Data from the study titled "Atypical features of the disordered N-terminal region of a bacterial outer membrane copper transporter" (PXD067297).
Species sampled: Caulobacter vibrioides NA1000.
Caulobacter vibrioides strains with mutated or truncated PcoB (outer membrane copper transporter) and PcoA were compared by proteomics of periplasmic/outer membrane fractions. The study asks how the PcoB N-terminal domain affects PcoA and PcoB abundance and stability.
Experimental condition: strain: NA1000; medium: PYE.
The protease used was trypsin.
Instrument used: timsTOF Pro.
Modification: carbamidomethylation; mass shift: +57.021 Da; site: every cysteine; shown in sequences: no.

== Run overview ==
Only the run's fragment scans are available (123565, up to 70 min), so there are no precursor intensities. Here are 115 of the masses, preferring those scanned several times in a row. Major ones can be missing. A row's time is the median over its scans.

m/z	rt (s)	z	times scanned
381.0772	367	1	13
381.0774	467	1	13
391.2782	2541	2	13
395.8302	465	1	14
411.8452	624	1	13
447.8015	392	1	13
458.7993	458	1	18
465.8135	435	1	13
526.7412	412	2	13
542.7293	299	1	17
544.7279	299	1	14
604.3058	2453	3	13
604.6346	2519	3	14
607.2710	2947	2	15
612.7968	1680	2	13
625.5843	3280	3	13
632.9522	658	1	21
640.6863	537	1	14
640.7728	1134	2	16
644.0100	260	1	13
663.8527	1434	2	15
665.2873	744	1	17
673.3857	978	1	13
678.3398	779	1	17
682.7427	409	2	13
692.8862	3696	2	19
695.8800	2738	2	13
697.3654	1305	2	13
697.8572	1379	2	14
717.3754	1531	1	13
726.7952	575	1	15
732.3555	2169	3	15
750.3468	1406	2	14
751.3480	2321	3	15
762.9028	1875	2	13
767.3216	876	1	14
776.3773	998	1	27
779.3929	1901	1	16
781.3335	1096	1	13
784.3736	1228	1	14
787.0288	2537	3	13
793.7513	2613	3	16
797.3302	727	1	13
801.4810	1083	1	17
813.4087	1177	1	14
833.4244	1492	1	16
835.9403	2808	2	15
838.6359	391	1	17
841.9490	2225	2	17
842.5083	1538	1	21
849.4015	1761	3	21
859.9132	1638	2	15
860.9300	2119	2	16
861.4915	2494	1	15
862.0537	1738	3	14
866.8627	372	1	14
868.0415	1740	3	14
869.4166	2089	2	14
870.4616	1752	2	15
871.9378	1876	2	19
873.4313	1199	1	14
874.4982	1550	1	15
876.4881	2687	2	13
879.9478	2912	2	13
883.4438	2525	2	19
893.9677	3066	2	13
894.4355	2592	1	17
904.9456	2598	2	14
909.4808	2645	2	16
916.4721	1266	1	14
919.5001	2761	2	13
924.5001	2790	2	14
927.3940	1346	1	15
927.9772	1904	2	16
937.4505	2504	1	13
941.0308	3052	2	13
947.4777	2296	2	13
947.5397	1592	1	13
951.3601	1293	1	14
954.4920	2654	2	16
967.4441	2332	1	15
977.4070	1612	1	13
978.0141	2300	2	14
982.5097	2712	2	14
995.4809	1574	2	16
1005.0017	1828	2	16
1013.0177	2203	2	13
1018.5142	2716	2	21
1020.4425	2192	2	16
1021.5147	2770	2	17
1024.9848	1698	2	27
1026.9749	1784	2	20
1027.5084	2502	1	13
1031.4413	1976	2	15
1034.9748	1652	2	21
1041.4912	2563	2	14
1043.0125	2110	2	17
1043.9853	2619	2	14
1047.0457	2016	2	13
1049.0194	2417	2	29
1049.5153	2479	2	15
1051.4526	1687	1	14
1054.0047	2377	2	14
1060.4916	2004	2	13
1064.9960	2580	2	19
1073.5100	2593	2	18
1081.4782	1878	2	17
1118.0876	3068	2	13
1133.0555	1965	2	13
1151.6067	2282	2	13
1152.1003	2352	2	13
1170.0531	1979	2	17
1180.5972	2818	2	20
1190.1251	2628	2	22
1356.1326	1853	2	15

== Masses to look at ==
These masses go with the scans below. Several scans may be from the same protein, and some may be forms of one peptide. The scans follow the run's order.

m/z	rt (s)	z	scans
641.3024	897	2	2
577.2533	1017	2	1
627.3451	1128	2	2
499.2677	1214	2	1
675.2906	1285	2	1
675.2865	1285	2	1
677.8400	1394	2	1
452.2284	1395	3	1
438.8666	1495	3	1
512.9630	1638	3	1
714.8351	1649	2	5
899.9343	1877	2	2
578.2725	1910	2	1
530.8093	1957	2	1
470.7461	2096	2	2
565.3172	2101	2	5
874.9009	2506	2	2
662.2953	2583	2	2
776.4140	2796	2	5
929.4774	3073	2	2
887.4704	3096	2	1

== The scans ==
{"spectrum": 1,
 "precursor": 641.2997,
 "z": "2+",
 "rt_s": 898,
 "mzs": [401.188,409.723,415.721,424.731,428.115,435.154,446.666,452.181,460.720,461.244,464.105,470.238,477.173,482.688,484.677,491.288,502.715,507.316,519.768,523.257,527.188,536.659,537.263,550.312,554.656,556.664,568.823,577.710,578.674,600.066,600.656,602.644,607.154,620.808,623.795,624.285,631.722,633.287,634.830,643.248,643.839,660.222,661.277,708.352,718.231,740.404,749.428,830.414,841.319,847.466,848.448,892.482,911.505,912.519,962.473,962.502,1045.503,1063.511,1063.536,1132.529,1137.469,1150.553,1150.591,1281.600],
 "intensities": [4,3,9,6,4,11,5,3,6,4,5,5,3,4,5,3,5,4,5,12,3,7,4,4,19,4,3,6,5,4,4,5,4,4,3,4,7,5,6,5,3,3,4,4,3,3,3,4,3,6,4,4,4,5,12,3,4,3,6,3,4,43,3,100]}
Interpretation: MSTDQDLDTKK
Reliability: very strong
Annotated peaks: y7-17^2 415.721 | b4 435.154 | y4 491.288 | y9-18^2 523.257 | b6-18 660.222 | y7-17 830.414 | y7 847.466 | y8 962.473 | y9-18 1045.503 | y9 1063.536 | y10-18 1132.529 | y10 1150.553 | precursor 1281.600

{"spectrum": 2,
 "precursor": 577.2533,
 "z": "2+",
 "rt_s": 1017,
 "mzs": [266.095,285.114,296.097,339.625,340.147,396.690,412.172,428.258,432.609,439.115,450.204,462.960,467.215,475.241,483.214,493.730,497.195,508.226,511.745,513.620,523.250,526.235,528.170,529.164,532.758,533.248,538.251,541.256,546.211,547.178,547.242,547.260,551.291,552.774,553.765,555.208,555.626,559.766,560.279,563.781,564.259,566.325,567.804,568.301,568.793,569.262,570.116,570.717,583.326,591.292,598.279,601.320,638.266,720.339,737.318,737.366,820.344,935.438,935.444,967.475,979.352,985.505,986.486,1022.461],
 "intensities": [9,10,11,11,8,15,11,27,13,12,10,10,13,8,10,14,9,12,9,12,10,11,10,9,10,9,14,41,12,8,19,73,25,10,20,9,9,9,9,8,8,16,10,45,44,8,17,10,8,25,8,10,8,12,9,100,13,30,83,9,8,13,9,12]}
Interpretation: MSTDQDLDTK
Reliability: strong
Annotated peaks: y9^2 511.745 | y5 591.292 | y8 935.438 | y9 1022.461

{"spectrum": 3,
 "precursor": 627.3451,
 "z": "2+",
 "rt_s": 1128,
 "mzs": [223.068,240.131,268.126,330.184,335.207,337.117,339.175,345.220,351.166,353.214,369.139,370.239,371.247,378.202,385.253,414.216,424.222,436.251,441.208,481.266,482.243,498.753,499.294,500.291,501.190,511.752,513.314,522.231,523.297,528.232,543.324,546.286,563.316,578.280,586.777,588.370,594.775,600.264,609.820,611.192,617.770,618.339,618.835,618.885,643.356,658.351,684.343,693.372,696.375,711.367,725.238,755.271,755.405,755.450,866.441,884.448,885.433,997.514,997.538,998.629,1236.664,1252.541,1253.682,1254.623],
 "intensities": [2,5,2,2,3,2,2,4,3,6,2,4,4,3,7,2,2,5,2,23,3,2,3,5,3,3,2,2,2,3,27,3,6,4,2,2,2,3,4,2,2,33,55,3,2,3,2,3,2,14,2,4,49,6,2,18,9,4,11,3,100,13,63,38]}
Interpretation: QKIEPDPTVAR
Reliability: very strong
Annotated peaks: b2-17 240.131 | y3 345.220 | b3-17 353.214 | b3 370.239 | y7^2 378.202 | b4 499.294 | y5 543.324 | y10^2 563.316 | precursor-18^2 618.339 | precursor-17^2 618.835 | y6 658.351 | b6 711.367 | y7 755.405 | y8-18 866.441 | y8 884.448 | y9 997.538 | precursor 1253.682

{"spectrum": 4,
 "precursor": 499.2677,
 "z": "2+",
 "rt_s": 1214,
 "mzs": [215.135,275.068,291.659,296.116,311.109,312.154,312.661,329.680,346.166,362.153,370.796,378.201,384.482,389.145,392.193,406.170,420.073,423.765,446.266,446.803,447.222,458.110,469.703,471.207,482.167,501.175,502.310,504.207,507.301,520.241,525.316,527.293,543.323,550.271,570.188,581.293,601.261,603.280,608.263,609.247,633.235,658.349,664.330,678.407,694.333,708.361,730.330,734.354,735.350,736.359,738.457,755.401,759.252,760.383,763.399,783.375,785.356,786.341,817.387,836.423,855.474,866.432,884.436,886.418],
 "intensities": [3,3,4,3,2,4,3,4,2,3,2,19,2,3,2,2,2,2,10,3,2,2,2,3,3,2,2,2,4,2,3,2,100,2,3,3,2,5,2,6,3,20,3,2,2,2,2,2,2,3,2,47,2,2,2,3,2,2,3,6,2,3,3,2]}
Relative to scan 3, this peptide measures about 256.15 Da lighter. Recurring here: that scan's y5, y6, y7, y7^2 and y8.
Interpretation: IEPDPTVAR
Reliability: very strong
Annotated peaks: y6^2 329.680 | y7^2 378.201 | y4 446.266 | y5-18 525.316 | y5 543.323 | PDPTVA internal 581.293 | y6 658.349 | y7 755.401 | y8-18 866.432 | y8 884.436

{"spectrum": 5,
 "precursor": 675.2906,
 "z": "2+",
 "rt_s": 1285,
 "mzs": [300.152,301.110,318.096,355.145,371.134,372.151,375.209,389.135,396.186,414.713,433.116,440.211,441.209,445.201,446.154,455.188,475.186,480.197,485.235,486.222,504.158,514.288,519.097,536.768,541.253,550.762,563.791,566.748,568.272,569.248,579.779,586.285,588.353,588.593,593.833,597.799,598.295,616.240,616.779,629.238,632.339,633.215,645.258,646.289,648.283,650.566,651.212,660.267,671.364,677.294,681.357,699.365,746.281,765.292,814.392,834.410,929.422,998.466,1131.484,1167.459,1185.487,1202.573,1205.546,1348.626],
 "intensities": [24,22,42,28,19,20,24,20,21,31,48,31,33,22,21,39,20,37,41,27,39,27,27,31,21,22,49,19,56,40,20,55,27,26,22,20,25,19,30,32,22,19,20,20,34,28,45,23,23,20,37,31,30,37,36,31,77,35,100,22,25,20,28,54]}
Interpretation: LADGQTLDDSDAE
Reliability: very strong
Annotated peaks: b3 300.152 | ADGQ internal 372.151 | b5 485.235 | b6-18 568.272 | b6-17 569.248 | b6 586.285 | y6 651.212 | b7-18 681.357 | b7 699.365 | y7-18 746.281 | b8 814.392 | b9 929.422 | b11 1131.484 | b12-17 1185.487

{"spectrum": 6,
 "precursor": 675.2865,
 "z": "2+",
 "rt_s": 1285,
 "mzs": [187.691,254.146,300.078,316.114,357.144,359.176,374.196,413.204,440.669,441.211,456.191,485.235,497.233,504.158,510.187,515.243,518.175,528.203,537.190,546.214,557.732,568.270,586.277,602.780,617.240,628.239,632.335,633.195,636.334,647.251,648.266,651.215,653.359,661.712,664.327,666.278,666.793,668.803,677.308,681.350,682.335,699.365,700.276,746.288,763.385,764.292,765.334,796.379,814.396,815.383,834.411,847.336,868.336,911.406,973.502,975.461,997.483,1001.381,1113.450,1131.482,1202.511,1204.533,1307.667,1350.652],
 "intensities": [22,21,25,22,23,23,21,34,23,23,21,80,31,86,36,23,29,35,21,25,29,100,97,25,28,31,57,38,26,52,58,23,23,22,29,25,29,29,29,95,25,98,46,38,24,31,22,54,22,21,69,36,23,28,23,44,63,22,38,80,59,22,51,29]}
Same precursor as scan 5 and at about the same time. Shared peaks include scan 5's b5, b6, b7, b8, b11 and y6.
Interpretation: LADGQTLDDSDAE
Reliability: very strong
Annotated peaks: y3-18 316.114 | b5 485.235 | y5-18 518.175 | b6-18 568.270 | b6 586.277 | y6-18 633.195 | y6 651.215 | precursor-18^2 666.278 | b7-18 681.350 | b7-17 682.335 | b7 699.365 | y7-18 746.288 | y7 764.292 | b8-18 796.379 | b8 814.396 | y8-18 847.336 | b9-18 911.406 | b11-18 1113.450 | b11 1131.482 | b12 1202.511

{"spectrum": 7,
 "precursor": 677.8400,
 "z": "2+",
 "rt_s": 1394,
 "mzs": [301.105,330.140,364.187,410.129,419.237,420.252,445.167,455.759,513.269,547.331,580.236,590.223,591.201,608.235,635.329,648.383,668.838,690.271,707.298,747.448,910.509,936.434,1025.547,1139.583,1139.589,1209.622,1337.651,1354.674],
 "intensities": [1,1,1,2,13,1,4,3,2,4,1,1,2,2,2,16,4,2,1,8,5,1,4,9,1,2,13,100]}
Interpretation: SGANDYVTKPFR
Reliability: very strong
Annotated peaks: b4 330.140 | YVT internal 364.187 | y3 419.237 | b5 445.167 | y7^2 455.759 | y8^2 513.269 | y4 547.331 | a6 580.236 | b6-18 590.223 | b6-17 591.201 | b6 608.235 | y5 648.383 | precursor-18^2 668.838 | b7-17 690.271 | b7 707.298 | y6 747.448 | y7 910.509 | b9 936.434 | y8 1025.547 | y9 1139.583 | precursor 1354.674

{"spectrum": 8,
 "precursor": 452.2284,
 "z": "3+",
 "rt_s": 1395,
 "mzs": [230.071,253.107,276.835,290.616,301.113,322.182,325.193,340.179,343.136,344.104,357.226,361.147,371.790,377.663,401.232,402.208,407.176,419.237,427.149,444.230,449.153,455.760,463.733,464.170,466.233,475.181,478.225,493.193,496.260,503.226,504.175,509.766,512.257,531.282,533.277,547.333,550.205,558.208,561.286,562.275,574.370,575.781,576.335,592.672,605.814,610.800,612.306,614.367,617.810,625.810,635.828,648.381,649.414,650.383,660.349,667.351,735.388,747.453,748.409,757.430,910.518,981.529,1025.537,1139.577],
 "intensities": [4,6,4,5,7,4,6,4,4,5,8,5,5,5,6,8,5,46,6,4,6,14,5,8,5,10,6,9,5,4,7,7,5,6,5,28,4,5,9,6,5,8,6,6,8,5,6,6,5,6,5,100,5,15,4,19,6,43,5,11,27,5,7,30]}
The same neutral mass as scan 7, in a different charge state and at about the same time. The peaks in common include scan 7's y3, y4, y5, y6, y7, y7^2, y8 and y9.
Interpretation: SGANDYVTKPFR
Reliability: very strong
Annotated peaks: AND internal 301.113 | y2 322.182 | y3-17 402.208 | y3 419.237 | b5-18 427.149 | y7^2 455.760 | y4 547.333 | y9-18^2 561.286 | y10^2 605.814 | y11-17^2 625.810 | y5 648.381 | y6 747.453 | y7 910.518 | y8 1025.537 | y9 1139.577

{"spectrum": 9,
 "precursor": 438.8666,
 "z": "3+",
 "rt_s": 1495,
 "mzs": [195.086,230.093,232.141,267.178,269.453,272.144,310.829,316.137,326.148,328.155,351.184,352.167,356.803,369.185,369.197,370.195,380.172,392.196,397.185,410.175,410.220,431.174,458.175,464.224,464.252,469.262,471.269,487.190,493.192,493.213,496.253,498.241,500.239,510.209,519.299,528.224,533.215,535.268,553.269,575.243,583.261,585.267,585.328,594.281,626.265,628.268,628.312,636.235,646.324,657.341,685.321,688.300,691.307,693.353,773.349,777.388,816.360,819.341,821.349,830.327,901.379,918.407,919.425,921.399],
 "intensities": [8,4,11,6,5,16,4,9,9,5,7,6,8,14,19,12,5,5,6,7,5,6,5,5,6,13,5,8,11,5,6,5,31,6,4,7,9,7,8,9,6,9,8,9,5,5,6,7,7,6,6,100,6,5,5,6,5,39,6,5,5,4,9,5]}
Interpretation: PAGGGGVMGMMHGR
Reliability: strong
Annotated peaks: HG internal 195.086 | y2 232.141 | y3-17 352.167 | a6 369.185 | y3 369.197 | b6 397.185 | y7^2 410.175 | b7 496.253 | y4 500.239 | b12-18^2 533.215 | y6 688.300 | y7 819.341 | y8-17 901.379 | y8 918.407

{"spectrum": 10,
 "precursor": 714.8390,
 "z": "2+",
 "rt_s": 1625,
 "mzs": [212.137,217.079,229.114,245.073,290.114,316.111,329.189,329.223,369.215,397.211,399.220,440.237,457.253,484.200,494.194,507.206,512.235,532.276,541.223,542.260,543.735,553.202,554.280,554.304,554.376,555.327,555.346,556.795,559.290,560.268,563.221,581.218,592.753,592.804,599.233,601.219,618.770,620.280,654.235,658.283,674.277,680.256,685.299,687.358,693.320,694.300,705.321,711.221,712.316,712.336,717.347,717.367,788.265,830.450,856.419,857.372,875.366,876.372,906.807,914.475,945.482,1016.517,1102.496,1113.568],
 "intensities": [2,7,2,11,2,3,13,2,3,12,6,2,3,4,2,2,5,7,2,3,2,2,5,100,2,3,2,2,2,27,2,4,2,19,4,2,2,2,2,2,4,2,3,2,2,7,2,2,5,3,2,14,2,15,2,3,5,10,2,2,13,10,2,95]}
Interpretation: DEAPADLYPGAPGR
Reliability: very strong
Annotated peaks: a2 217.079 | b2 245.073 | b3 316.111 | y3 329.189 | PADL internal 397.211 | y5 457.253 | b5 484.200 | y6 554.304 | PADLY internal 560.268 | b6-18 581.218 | y12^2 592.804 | b6 599.233 | b7-18 694.300 | b7 712.316 | y7 717.367 | y8 830.450 | b8-18 857.372 | b8 875.366 | y9 945.482 | y10 1016.517 | y11 1113.568

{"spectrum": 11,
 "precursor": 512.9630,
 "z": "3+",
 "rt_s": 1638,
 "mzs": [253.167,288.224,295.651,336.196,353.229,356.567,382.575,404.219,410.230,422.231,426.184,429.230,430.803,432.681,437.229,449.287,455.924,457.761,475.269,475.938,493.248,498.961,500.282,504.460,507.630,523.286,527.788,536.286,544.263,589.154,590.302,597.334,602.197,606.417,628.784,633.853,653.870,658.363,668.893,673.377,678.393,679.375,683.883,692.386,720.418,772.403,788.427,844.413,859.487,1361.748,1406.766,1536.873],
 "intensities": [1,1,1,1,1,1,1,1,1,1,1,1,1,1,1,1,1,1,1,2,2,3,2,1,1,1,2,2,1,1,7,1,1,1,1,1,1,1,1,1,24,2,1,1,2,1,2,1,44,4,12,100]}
Interpretation: LPVRPDLRPGGFGR
Reliability: strong
Annotated peaks: y6^2 295.651 | PVR internal 353.229 | b4-17 449.287 | y13^3 475.269 | y5 493.248 | y10^2 536.286 | y6 590.302 | b13-17^2 673.377 | b6 678.393 | y8 859.487 | y13-17 1406.766 | precursor 1536.873

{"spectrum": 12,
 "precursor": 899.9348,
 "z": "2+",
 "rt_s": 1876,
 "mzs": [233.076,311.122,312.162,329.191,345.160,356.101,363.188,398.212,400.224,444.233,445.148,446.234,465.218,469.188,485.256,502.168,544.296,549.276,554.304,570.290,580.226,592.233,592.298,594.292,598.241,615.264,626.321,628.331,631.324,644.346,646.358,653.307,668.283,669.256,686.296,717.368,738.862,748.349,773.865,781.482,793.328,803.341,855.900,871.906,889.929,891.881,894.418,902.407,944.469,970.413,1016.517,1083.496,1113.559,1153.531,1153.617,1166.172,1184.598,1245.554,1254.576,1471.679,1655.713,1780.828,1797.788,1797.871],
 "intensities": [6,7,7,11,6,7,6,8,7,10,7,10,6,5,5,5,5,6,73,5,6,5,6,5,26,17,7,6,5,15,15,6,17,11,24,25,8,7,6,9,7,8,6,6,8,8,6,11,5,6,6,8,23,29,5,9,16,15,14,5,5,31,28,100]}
Relative to scan 10, this peptide measures about 370.19 Da heavier. Recurring here: that scan's y3, y6, y7, y10 and y11. Shifted by that mass: scan 10's b2 to 615.264 (b5 here), b3 to 686.296 (b6 here), b8 to 1245.554 (b11 here).
Interpretation: QLEDEAPADLYPGAPGR
Reliability: strong
Annotated peaks: y3-17 312.162 | y3 329.191 | y4 400.224 | b4-17 469.188 | y6 554.304 | b5-17 598.241 | b5 615.264 | b6-18 668.283 | b6-17 669.256 | b6 686.296 | y7 717.368 | y10 1016.517 | y11 1113.559 | y12 1184.598 | b11 1245.554

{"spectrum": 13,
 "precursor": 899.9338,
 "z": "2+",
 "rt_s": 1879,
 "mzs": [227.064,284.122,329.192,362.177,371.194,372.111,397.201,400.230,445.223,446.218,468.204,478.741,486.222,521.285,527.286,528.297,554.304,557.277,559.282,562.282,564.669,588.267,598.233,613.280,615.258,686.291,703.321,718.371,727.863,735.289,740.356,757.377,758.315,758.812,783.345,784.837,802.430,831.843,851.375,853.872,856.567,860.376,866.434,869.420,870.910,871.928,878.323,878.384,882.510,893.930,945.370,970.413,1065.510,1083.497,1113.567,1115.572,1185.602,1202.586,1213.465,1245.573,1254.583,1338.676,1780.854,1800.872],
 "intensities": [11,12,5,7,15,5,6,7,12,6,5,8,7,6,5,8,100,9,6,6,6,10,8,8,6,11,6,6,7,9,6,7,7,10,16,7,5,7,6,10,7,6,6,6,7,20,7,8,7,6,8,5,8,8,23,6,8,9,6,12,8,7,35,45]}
Same precursor as scan 12 and at about the same time. The peaks in common include scan 12's b5, b6, b11, y3, y4, y6 and y11.
Interpretation: QLEDEAPADLYPGAPGR
Reliability: very strong
Annotated peaks: PAD internal 284.122 | y3 329.192 | b3 371.194 | y4 400.230 | b4-18 468.204 | b4 486.222 | y6 554.304 | y11^2 557.277 | b5-17 598.233 | b5 615.258 | b6 686.291 | b7 783.345 | y11 1113.567 | b11 1245.573

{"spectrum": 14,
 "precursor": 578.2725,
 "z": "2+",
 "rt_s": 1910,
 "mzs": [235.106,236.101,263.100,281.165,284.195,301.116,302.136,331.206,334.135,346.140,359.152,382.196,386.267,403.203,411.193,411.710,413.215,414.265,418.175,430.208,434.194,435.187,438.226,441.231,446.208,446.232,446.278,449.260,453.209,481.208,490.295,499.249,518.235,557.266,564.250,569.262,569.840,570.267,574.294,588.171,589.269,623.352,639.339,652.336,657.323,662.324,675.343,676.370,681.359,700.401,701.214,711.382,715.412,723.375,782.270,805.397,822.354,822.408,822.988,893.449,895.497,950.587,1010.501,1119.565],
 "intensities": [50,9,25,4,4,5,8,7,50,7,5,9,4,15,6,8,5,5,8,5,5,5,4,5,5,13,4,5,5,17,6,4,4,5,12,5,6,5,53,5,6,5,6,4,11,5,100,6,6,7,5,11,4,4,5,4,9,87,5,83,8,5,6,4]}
Interpretation: DFAFTQDVGR
Reliability: very strong
Annotated peaks: a2 235.106 | b2 263.100 | y3 331.206 | b3 334.135 | y7-17^2 403.203 | y7^2 411.710 | y8-18^2 438.226 | y4 446.232 | a4 453.209 | b4 481.208 | y5-17 557.266 | b5-18 564.250 | precursor-18^2 569.262 | y5 574.294 | y6-18 657.323 | y6 675.343 | y7-17 805.397 | y7 822.408 | y8 893.449

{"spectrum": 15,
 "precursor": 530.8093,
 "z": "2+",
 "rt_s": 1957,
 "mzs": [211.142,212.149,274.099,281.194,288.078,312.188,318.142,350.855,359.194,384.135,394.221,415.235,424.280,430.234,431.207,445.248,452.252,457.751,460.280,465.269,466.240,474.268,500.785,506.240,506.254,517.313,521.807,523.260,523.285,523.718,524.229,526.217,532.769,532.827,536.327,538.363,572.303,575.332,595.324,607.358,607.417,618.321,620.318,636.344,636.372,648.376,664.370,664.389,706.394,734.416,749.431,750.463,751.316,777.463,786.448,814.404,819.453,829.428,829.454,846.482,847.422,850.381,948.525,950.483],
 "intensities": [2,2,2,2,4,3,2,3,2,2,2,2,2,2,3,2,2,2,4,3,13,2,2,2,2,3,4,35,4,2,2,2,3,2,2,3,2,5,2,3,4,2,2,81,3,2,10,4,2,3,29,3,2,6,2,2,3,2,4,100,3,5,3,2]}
Interpretation: LTPLLGYQR
Reliability: very strong
Annotated peaks: PL internal 211.142 | b3 312.188 | y7-17^2 415.235 | y8-18^2 465.269 | y3 466.240 | y8^2 474.268 | y4-17 506.240 | precursor-18^2 521.807 | y4 523.260 | b5 538.363 | y5 636.344 | y6 749.431 | y7-17 829.454 | y7 846.482

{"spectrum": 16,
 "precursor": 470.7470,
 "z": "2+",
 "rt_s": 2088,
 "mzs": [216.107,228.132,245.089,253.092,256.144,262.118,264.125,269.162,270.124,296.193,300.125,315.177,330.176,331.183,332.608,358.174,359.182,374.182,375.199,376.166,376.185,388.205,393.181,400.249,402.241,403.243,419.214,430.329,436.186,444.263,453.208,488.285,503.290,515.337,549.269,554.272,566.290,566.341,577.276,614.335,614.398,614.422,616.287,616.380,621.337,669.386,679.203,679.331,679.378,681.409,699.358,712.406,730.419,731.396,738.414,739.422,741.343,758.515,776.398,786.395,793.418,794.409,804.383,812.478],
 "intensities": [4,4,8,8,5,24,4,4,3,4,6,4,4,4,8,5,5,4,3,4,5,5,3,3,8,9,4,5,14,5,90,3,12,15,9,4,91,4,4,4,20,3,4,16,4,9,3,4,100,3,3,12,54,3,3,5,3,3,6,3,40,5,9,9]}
Interpretation: FNLLYDR
Reliability: strong
Annotated peaks: NL internal 228.132 | b2-17 245.089 | b2 262.118 | y5-18^2 331.183 | b3-17 358.174 | b3 375.199 | y6-18^2 388.205 | y3 453.208 | b4 488.285 | y4-17 549.269 | y4 566.290 | y5 679.378 | y6-17 776.398 | y6 793.418

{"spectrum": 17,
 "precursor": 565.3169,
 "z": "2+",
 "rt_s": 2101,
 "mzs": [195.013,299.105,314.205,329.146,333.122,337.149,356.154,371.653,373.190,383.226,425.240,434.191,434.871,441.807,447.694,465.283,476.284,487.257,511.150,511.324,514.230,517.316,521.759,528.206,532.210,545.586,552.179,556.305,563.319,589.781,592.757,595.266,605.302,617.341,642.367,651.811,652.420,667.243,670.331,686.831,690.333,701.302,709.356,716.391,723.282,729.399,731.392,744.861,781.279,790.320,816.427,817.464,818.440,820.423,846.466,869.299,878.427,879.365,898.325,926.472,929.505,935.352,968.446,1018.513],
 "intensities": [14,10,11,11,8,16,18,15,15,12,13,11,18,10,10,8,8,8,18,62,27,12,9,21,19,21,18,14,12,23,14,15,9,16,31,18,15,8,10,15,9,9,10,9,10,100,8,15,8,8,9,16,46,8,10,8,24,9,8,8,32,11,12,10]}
Interpretation: SILSSMPPAVK
Reliability: very strong
Annotated peaks: b3 314.205 | b4-18 383.226 | y5 511.324 | precursor-18^2 556.305 | y6 642.367 | y7 729.399 | y8 816.427 | y9 929.505

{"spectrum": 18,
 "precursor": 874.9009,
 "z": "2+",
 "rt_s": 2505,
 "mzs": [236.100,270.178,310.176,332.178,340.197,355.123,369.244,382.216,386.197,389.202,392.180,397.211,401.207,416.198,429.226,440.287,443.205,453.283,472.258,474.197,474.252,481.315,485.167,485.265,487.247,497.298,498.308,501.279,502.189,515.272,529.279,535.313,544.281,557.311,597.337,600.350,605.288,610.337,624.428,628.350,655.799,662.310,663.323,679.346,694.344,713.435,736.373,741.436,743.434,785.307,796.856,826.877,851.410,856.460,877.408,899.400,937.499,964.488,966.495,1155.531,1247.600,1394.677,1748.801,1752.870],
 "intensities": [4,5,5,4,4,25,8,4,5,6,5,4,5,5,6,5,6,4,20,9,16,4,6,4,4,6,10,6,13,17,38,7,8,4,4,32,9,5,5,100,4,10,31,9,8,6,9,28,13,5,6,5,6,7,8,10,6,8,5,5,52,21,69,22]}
Interpretation: [Gln->pyro-Glu]-QQDFPDAIDFHAAYK
Reliability: strong
Annotated peaks: y2 310.176 | b3 355.123 | a4 474.197 | b4-17 485.167 | b4 502.189 | y6 736.373 | b7 785.307 | y7 851.410 | y8 964.488 | y11 1247.600 | y12 1394.677

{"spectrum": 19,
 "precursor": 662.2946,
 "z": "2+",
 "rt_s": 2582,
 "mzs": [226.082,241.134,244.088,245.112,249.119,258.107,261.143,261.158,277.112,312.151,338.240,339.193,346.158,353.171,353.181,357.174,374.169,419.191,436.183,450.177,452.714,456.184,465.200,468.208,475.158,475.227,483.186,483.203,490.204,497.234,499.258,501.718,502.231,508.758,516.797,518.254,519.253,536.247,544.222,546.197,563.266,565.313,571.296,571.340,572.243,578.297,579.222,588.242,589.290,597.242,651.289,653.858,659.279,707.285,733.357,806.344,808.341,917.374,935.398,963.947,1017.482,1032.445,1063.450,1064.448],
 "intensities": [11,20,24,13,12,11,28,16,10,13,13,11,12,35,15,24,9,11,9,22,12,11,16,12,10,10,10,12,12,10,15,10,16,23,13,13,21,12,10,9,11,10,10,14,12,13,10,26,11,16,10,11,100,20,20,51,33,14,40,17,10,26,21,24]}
Interpretation: DQICAAFEQLE
Reliability: very strong
Annotated peaks: b2-18 226.082 | y2 261.143 | b3 357.174 | AAFE internal 419.191 | CAAF internal 450.177 | y4 518.254 | b5 588.242 | b6 659.279 | b7 806.344 | b8-18 917.374 | b8 935.398 | b9 1063.450 | b9 13C 1064.448

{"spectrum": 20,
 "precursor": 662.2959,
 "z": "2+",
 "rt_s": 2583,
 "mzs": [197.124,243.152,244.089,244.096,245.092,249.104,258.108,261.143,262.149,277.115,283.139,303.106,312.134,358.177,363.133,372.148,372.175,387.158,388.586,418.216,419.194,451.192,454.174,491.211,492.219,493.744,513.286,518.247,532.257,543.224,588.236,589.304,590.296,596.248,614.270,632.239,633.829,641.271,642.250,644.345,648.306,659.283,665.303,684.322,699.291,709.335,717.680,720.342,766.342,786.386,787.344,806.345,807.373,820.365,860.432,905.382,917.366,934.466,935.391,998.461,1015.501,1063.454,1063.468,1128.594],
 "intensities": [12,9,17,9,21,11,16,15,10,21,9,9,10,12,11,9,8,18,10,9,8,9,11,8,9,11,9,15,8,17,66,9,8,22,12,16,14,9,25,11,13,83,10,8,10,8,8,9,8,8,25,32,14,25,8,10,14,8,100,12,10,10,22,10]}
The same precursor as scan 19 and at about the same time. Shared peaks include scan 19's b5, b6, b7, b8, b9, y2 and y4.
Interpretation: DQICAAFEQLE
Reliability: very strong
Annotated peaks: b2 244.096 | EQ internal 258.108 | y2 261.143 | FE internal 277.115 | y3-17 372.175 | y4 518.247 | b5 588.236 | b6-18 641.271 | b6-17 642.250 | b6 659.283 | y5 665.303 | b7 806.345 | y7 807.373 | b8-18 917.366 | b8 935.391 | b9 1063.454 | y9-17 1063.468

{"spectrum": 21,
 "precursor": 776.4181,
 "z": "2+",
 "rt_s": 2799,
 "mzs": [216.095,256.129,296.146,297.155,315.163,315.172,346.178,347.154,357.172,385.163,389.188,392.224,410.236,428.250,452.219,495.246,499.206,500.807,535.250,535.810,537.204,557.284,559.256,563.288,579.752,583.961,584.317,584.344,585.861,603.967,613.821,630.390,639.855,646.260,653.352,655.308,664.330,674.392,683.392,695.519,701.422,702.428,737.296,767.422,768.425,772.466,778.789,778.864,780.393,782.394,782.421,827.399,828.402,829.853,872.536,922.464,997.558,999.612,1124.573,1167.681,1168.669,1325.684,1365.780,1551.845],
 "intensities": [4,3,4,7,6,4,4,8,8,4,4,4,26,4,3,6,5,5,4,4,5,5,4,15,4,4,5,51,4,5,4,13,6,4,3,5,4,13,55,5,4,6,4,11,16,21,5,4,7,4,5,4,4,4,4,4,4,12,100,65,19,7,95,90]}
Interpretation: GEPTPAQVAAAVTAIR
Reliability: strong
Annotated peaks: a3 256.129 | PAQ internal 297.155 | b6-18 535.250 | y11^2 535.810 | y12^2 584.344 | y6 630.390 | y14-18^2 674.392 | y14^2 683.392 | y7 701.422 | precursor-18^2 767.422 | y8 772.466 | b8 780.393 | b10 922.464 | y12 1167.681 | y14 1365.780 | precursor 1551.845

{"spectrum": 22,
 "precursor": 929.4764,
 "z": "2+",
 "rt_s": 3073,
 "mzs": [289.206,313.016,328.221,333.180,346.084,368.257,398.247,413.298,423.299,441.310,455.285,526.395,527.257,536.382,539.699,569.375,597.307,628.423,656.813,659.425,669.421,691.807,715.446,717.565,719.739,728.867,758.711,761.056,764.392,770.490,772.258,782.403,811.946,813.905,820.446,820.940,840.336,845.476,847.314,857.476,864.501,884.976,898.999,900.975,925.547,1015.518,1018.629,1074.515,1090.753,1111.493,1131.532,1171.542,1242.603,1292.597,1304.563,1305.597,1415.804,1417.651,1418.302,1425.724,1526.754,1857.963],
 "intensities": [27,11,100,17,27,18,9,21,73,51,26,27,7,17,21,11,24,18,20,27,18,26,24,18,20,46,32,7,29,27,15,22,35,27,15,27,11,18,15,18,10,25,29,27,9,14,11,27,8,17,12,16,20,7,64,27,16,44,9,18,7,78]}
Interpretation: TLLLIDDDDDLRGALAE
Reliability: very strong
Annotated peaks: b3 328.221 | b4-18 423.299 | b4 441.310 | b5-18 536.382 | b6 669.421 | y15-17^2 813.905 | b15^2 820.446 | b15^2 13C 820.940 | y10 1074.515 | y11-18 1171.542 | b11 1242.603 | y12 1304.563 | y13 1417.651 | b14 1526.754 | precursor 1857.963

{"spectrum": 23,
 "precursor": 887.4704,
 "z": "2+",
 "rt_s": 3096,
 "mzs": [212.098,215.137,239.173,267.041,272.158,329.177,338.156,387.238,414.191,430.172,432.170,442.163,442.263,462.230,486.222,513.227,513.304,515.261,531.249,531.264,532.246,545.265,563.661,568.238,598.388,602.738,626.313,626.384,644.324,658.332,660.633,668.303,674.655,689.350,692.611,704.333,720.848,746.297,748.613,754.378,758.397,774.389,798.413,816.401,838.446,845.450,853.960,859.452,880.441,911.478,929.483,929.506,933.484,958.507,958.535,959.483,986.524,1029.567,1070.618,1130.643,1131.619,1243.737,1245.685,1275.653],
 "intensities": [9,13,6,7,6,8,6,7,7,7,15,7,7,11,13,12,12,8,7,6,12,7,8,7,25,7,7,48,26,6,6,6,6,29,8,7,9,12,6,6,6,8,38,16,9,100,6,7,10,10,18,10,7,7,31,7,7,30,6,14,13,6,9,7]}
Interpretation: SGTADVLTALGVNIDATR
Reliability: very strong
Annotated peaks: LT internal 215.137 | b5 432.170 | y4 462.230 | b6-18 513.227 | b6 531.249 | b7-18 626.313 | b7 644.324 | y6 689.350 | b9-18 798.413 | b9 816.401 | y8 845.450 | b10-18 911.478 | b10 929.483 | y9 958.535 | b11 986.524 | y10 1029.567

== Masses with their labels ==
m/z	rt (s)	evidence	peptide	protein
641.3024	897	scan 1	MSTDQDLDTKK	hemF
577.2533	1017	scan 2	MSTDQDLDTK	hemF
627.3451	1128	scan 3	QKIEPDPTVAR	cenR
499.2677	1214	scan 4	IEPDPTVAR	cenR
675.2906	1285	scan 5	LADGQTLDDSDAE	trpD
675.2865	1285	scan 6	LADGQTLDDSDAE	trpD
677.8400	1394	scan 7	SGANDYVTKPFR	cenR
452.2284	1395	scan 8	SGANDYVTKPFR	cenR
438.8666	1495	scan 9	PAGGGGVMGMMHGR	hemF
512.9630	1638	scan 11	LPVRPDLRPGGFGR	RND family efflux transporter, MFP subunit (A0A0H3CC02)
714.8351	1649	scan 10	DEAPADLYPGAPGR	hemF
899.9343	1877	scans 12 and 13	QLEDEAPADLYPGAPGR	hemF
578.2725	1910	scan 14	DFAFTQDVGR	hemF
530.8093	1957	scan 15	LTPLLGYQR	hemF
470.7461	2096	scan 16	FNLLYDR	hemF
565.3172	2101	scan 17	SILSSMPPAVK	hemF
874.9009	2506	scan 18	[Gln->pyro-Glu]-QQDFPDAIDFHAAYK	hemF
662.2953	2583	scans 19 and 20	DQICAAFEQLE	hemF
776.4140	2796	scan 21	GEPTPAQVAAAVTAIR	trpD
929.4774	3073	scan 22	TLLLIDDDDDLRGALAE	cenR
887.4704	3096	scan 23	SGTADVLTALGVNIDATR	trpD

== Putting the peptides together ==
- Scans 1, 2, 9, 10, 12, 13, 14, 15, 16, 17, 18, 19 and 20: 11 peptides of Oxygen-dependent coproporphyrinogen-III oxidase (hemF, B8GZX1). These scans cover residues 1-11, 23-47, 56-69, 141-164, 213-222, 258-264 and 278-288 of its 290 residues.
- Scans 3, 4, 7, 8 and 22: 4 peptides of Two-component response regulator cenR (cenR, A0A0H3CEJ4). These scans cover residues 6-22, 98-109 and 205-215 of its 228 residues.
- Scans 5, 6, 21 and 23: 3 peptides of Anthranilate phosphoribosyltransferase (trpD, B8GWP8). These scans cover residues 12-24, 33-48 and 120-137 of its 341 residues.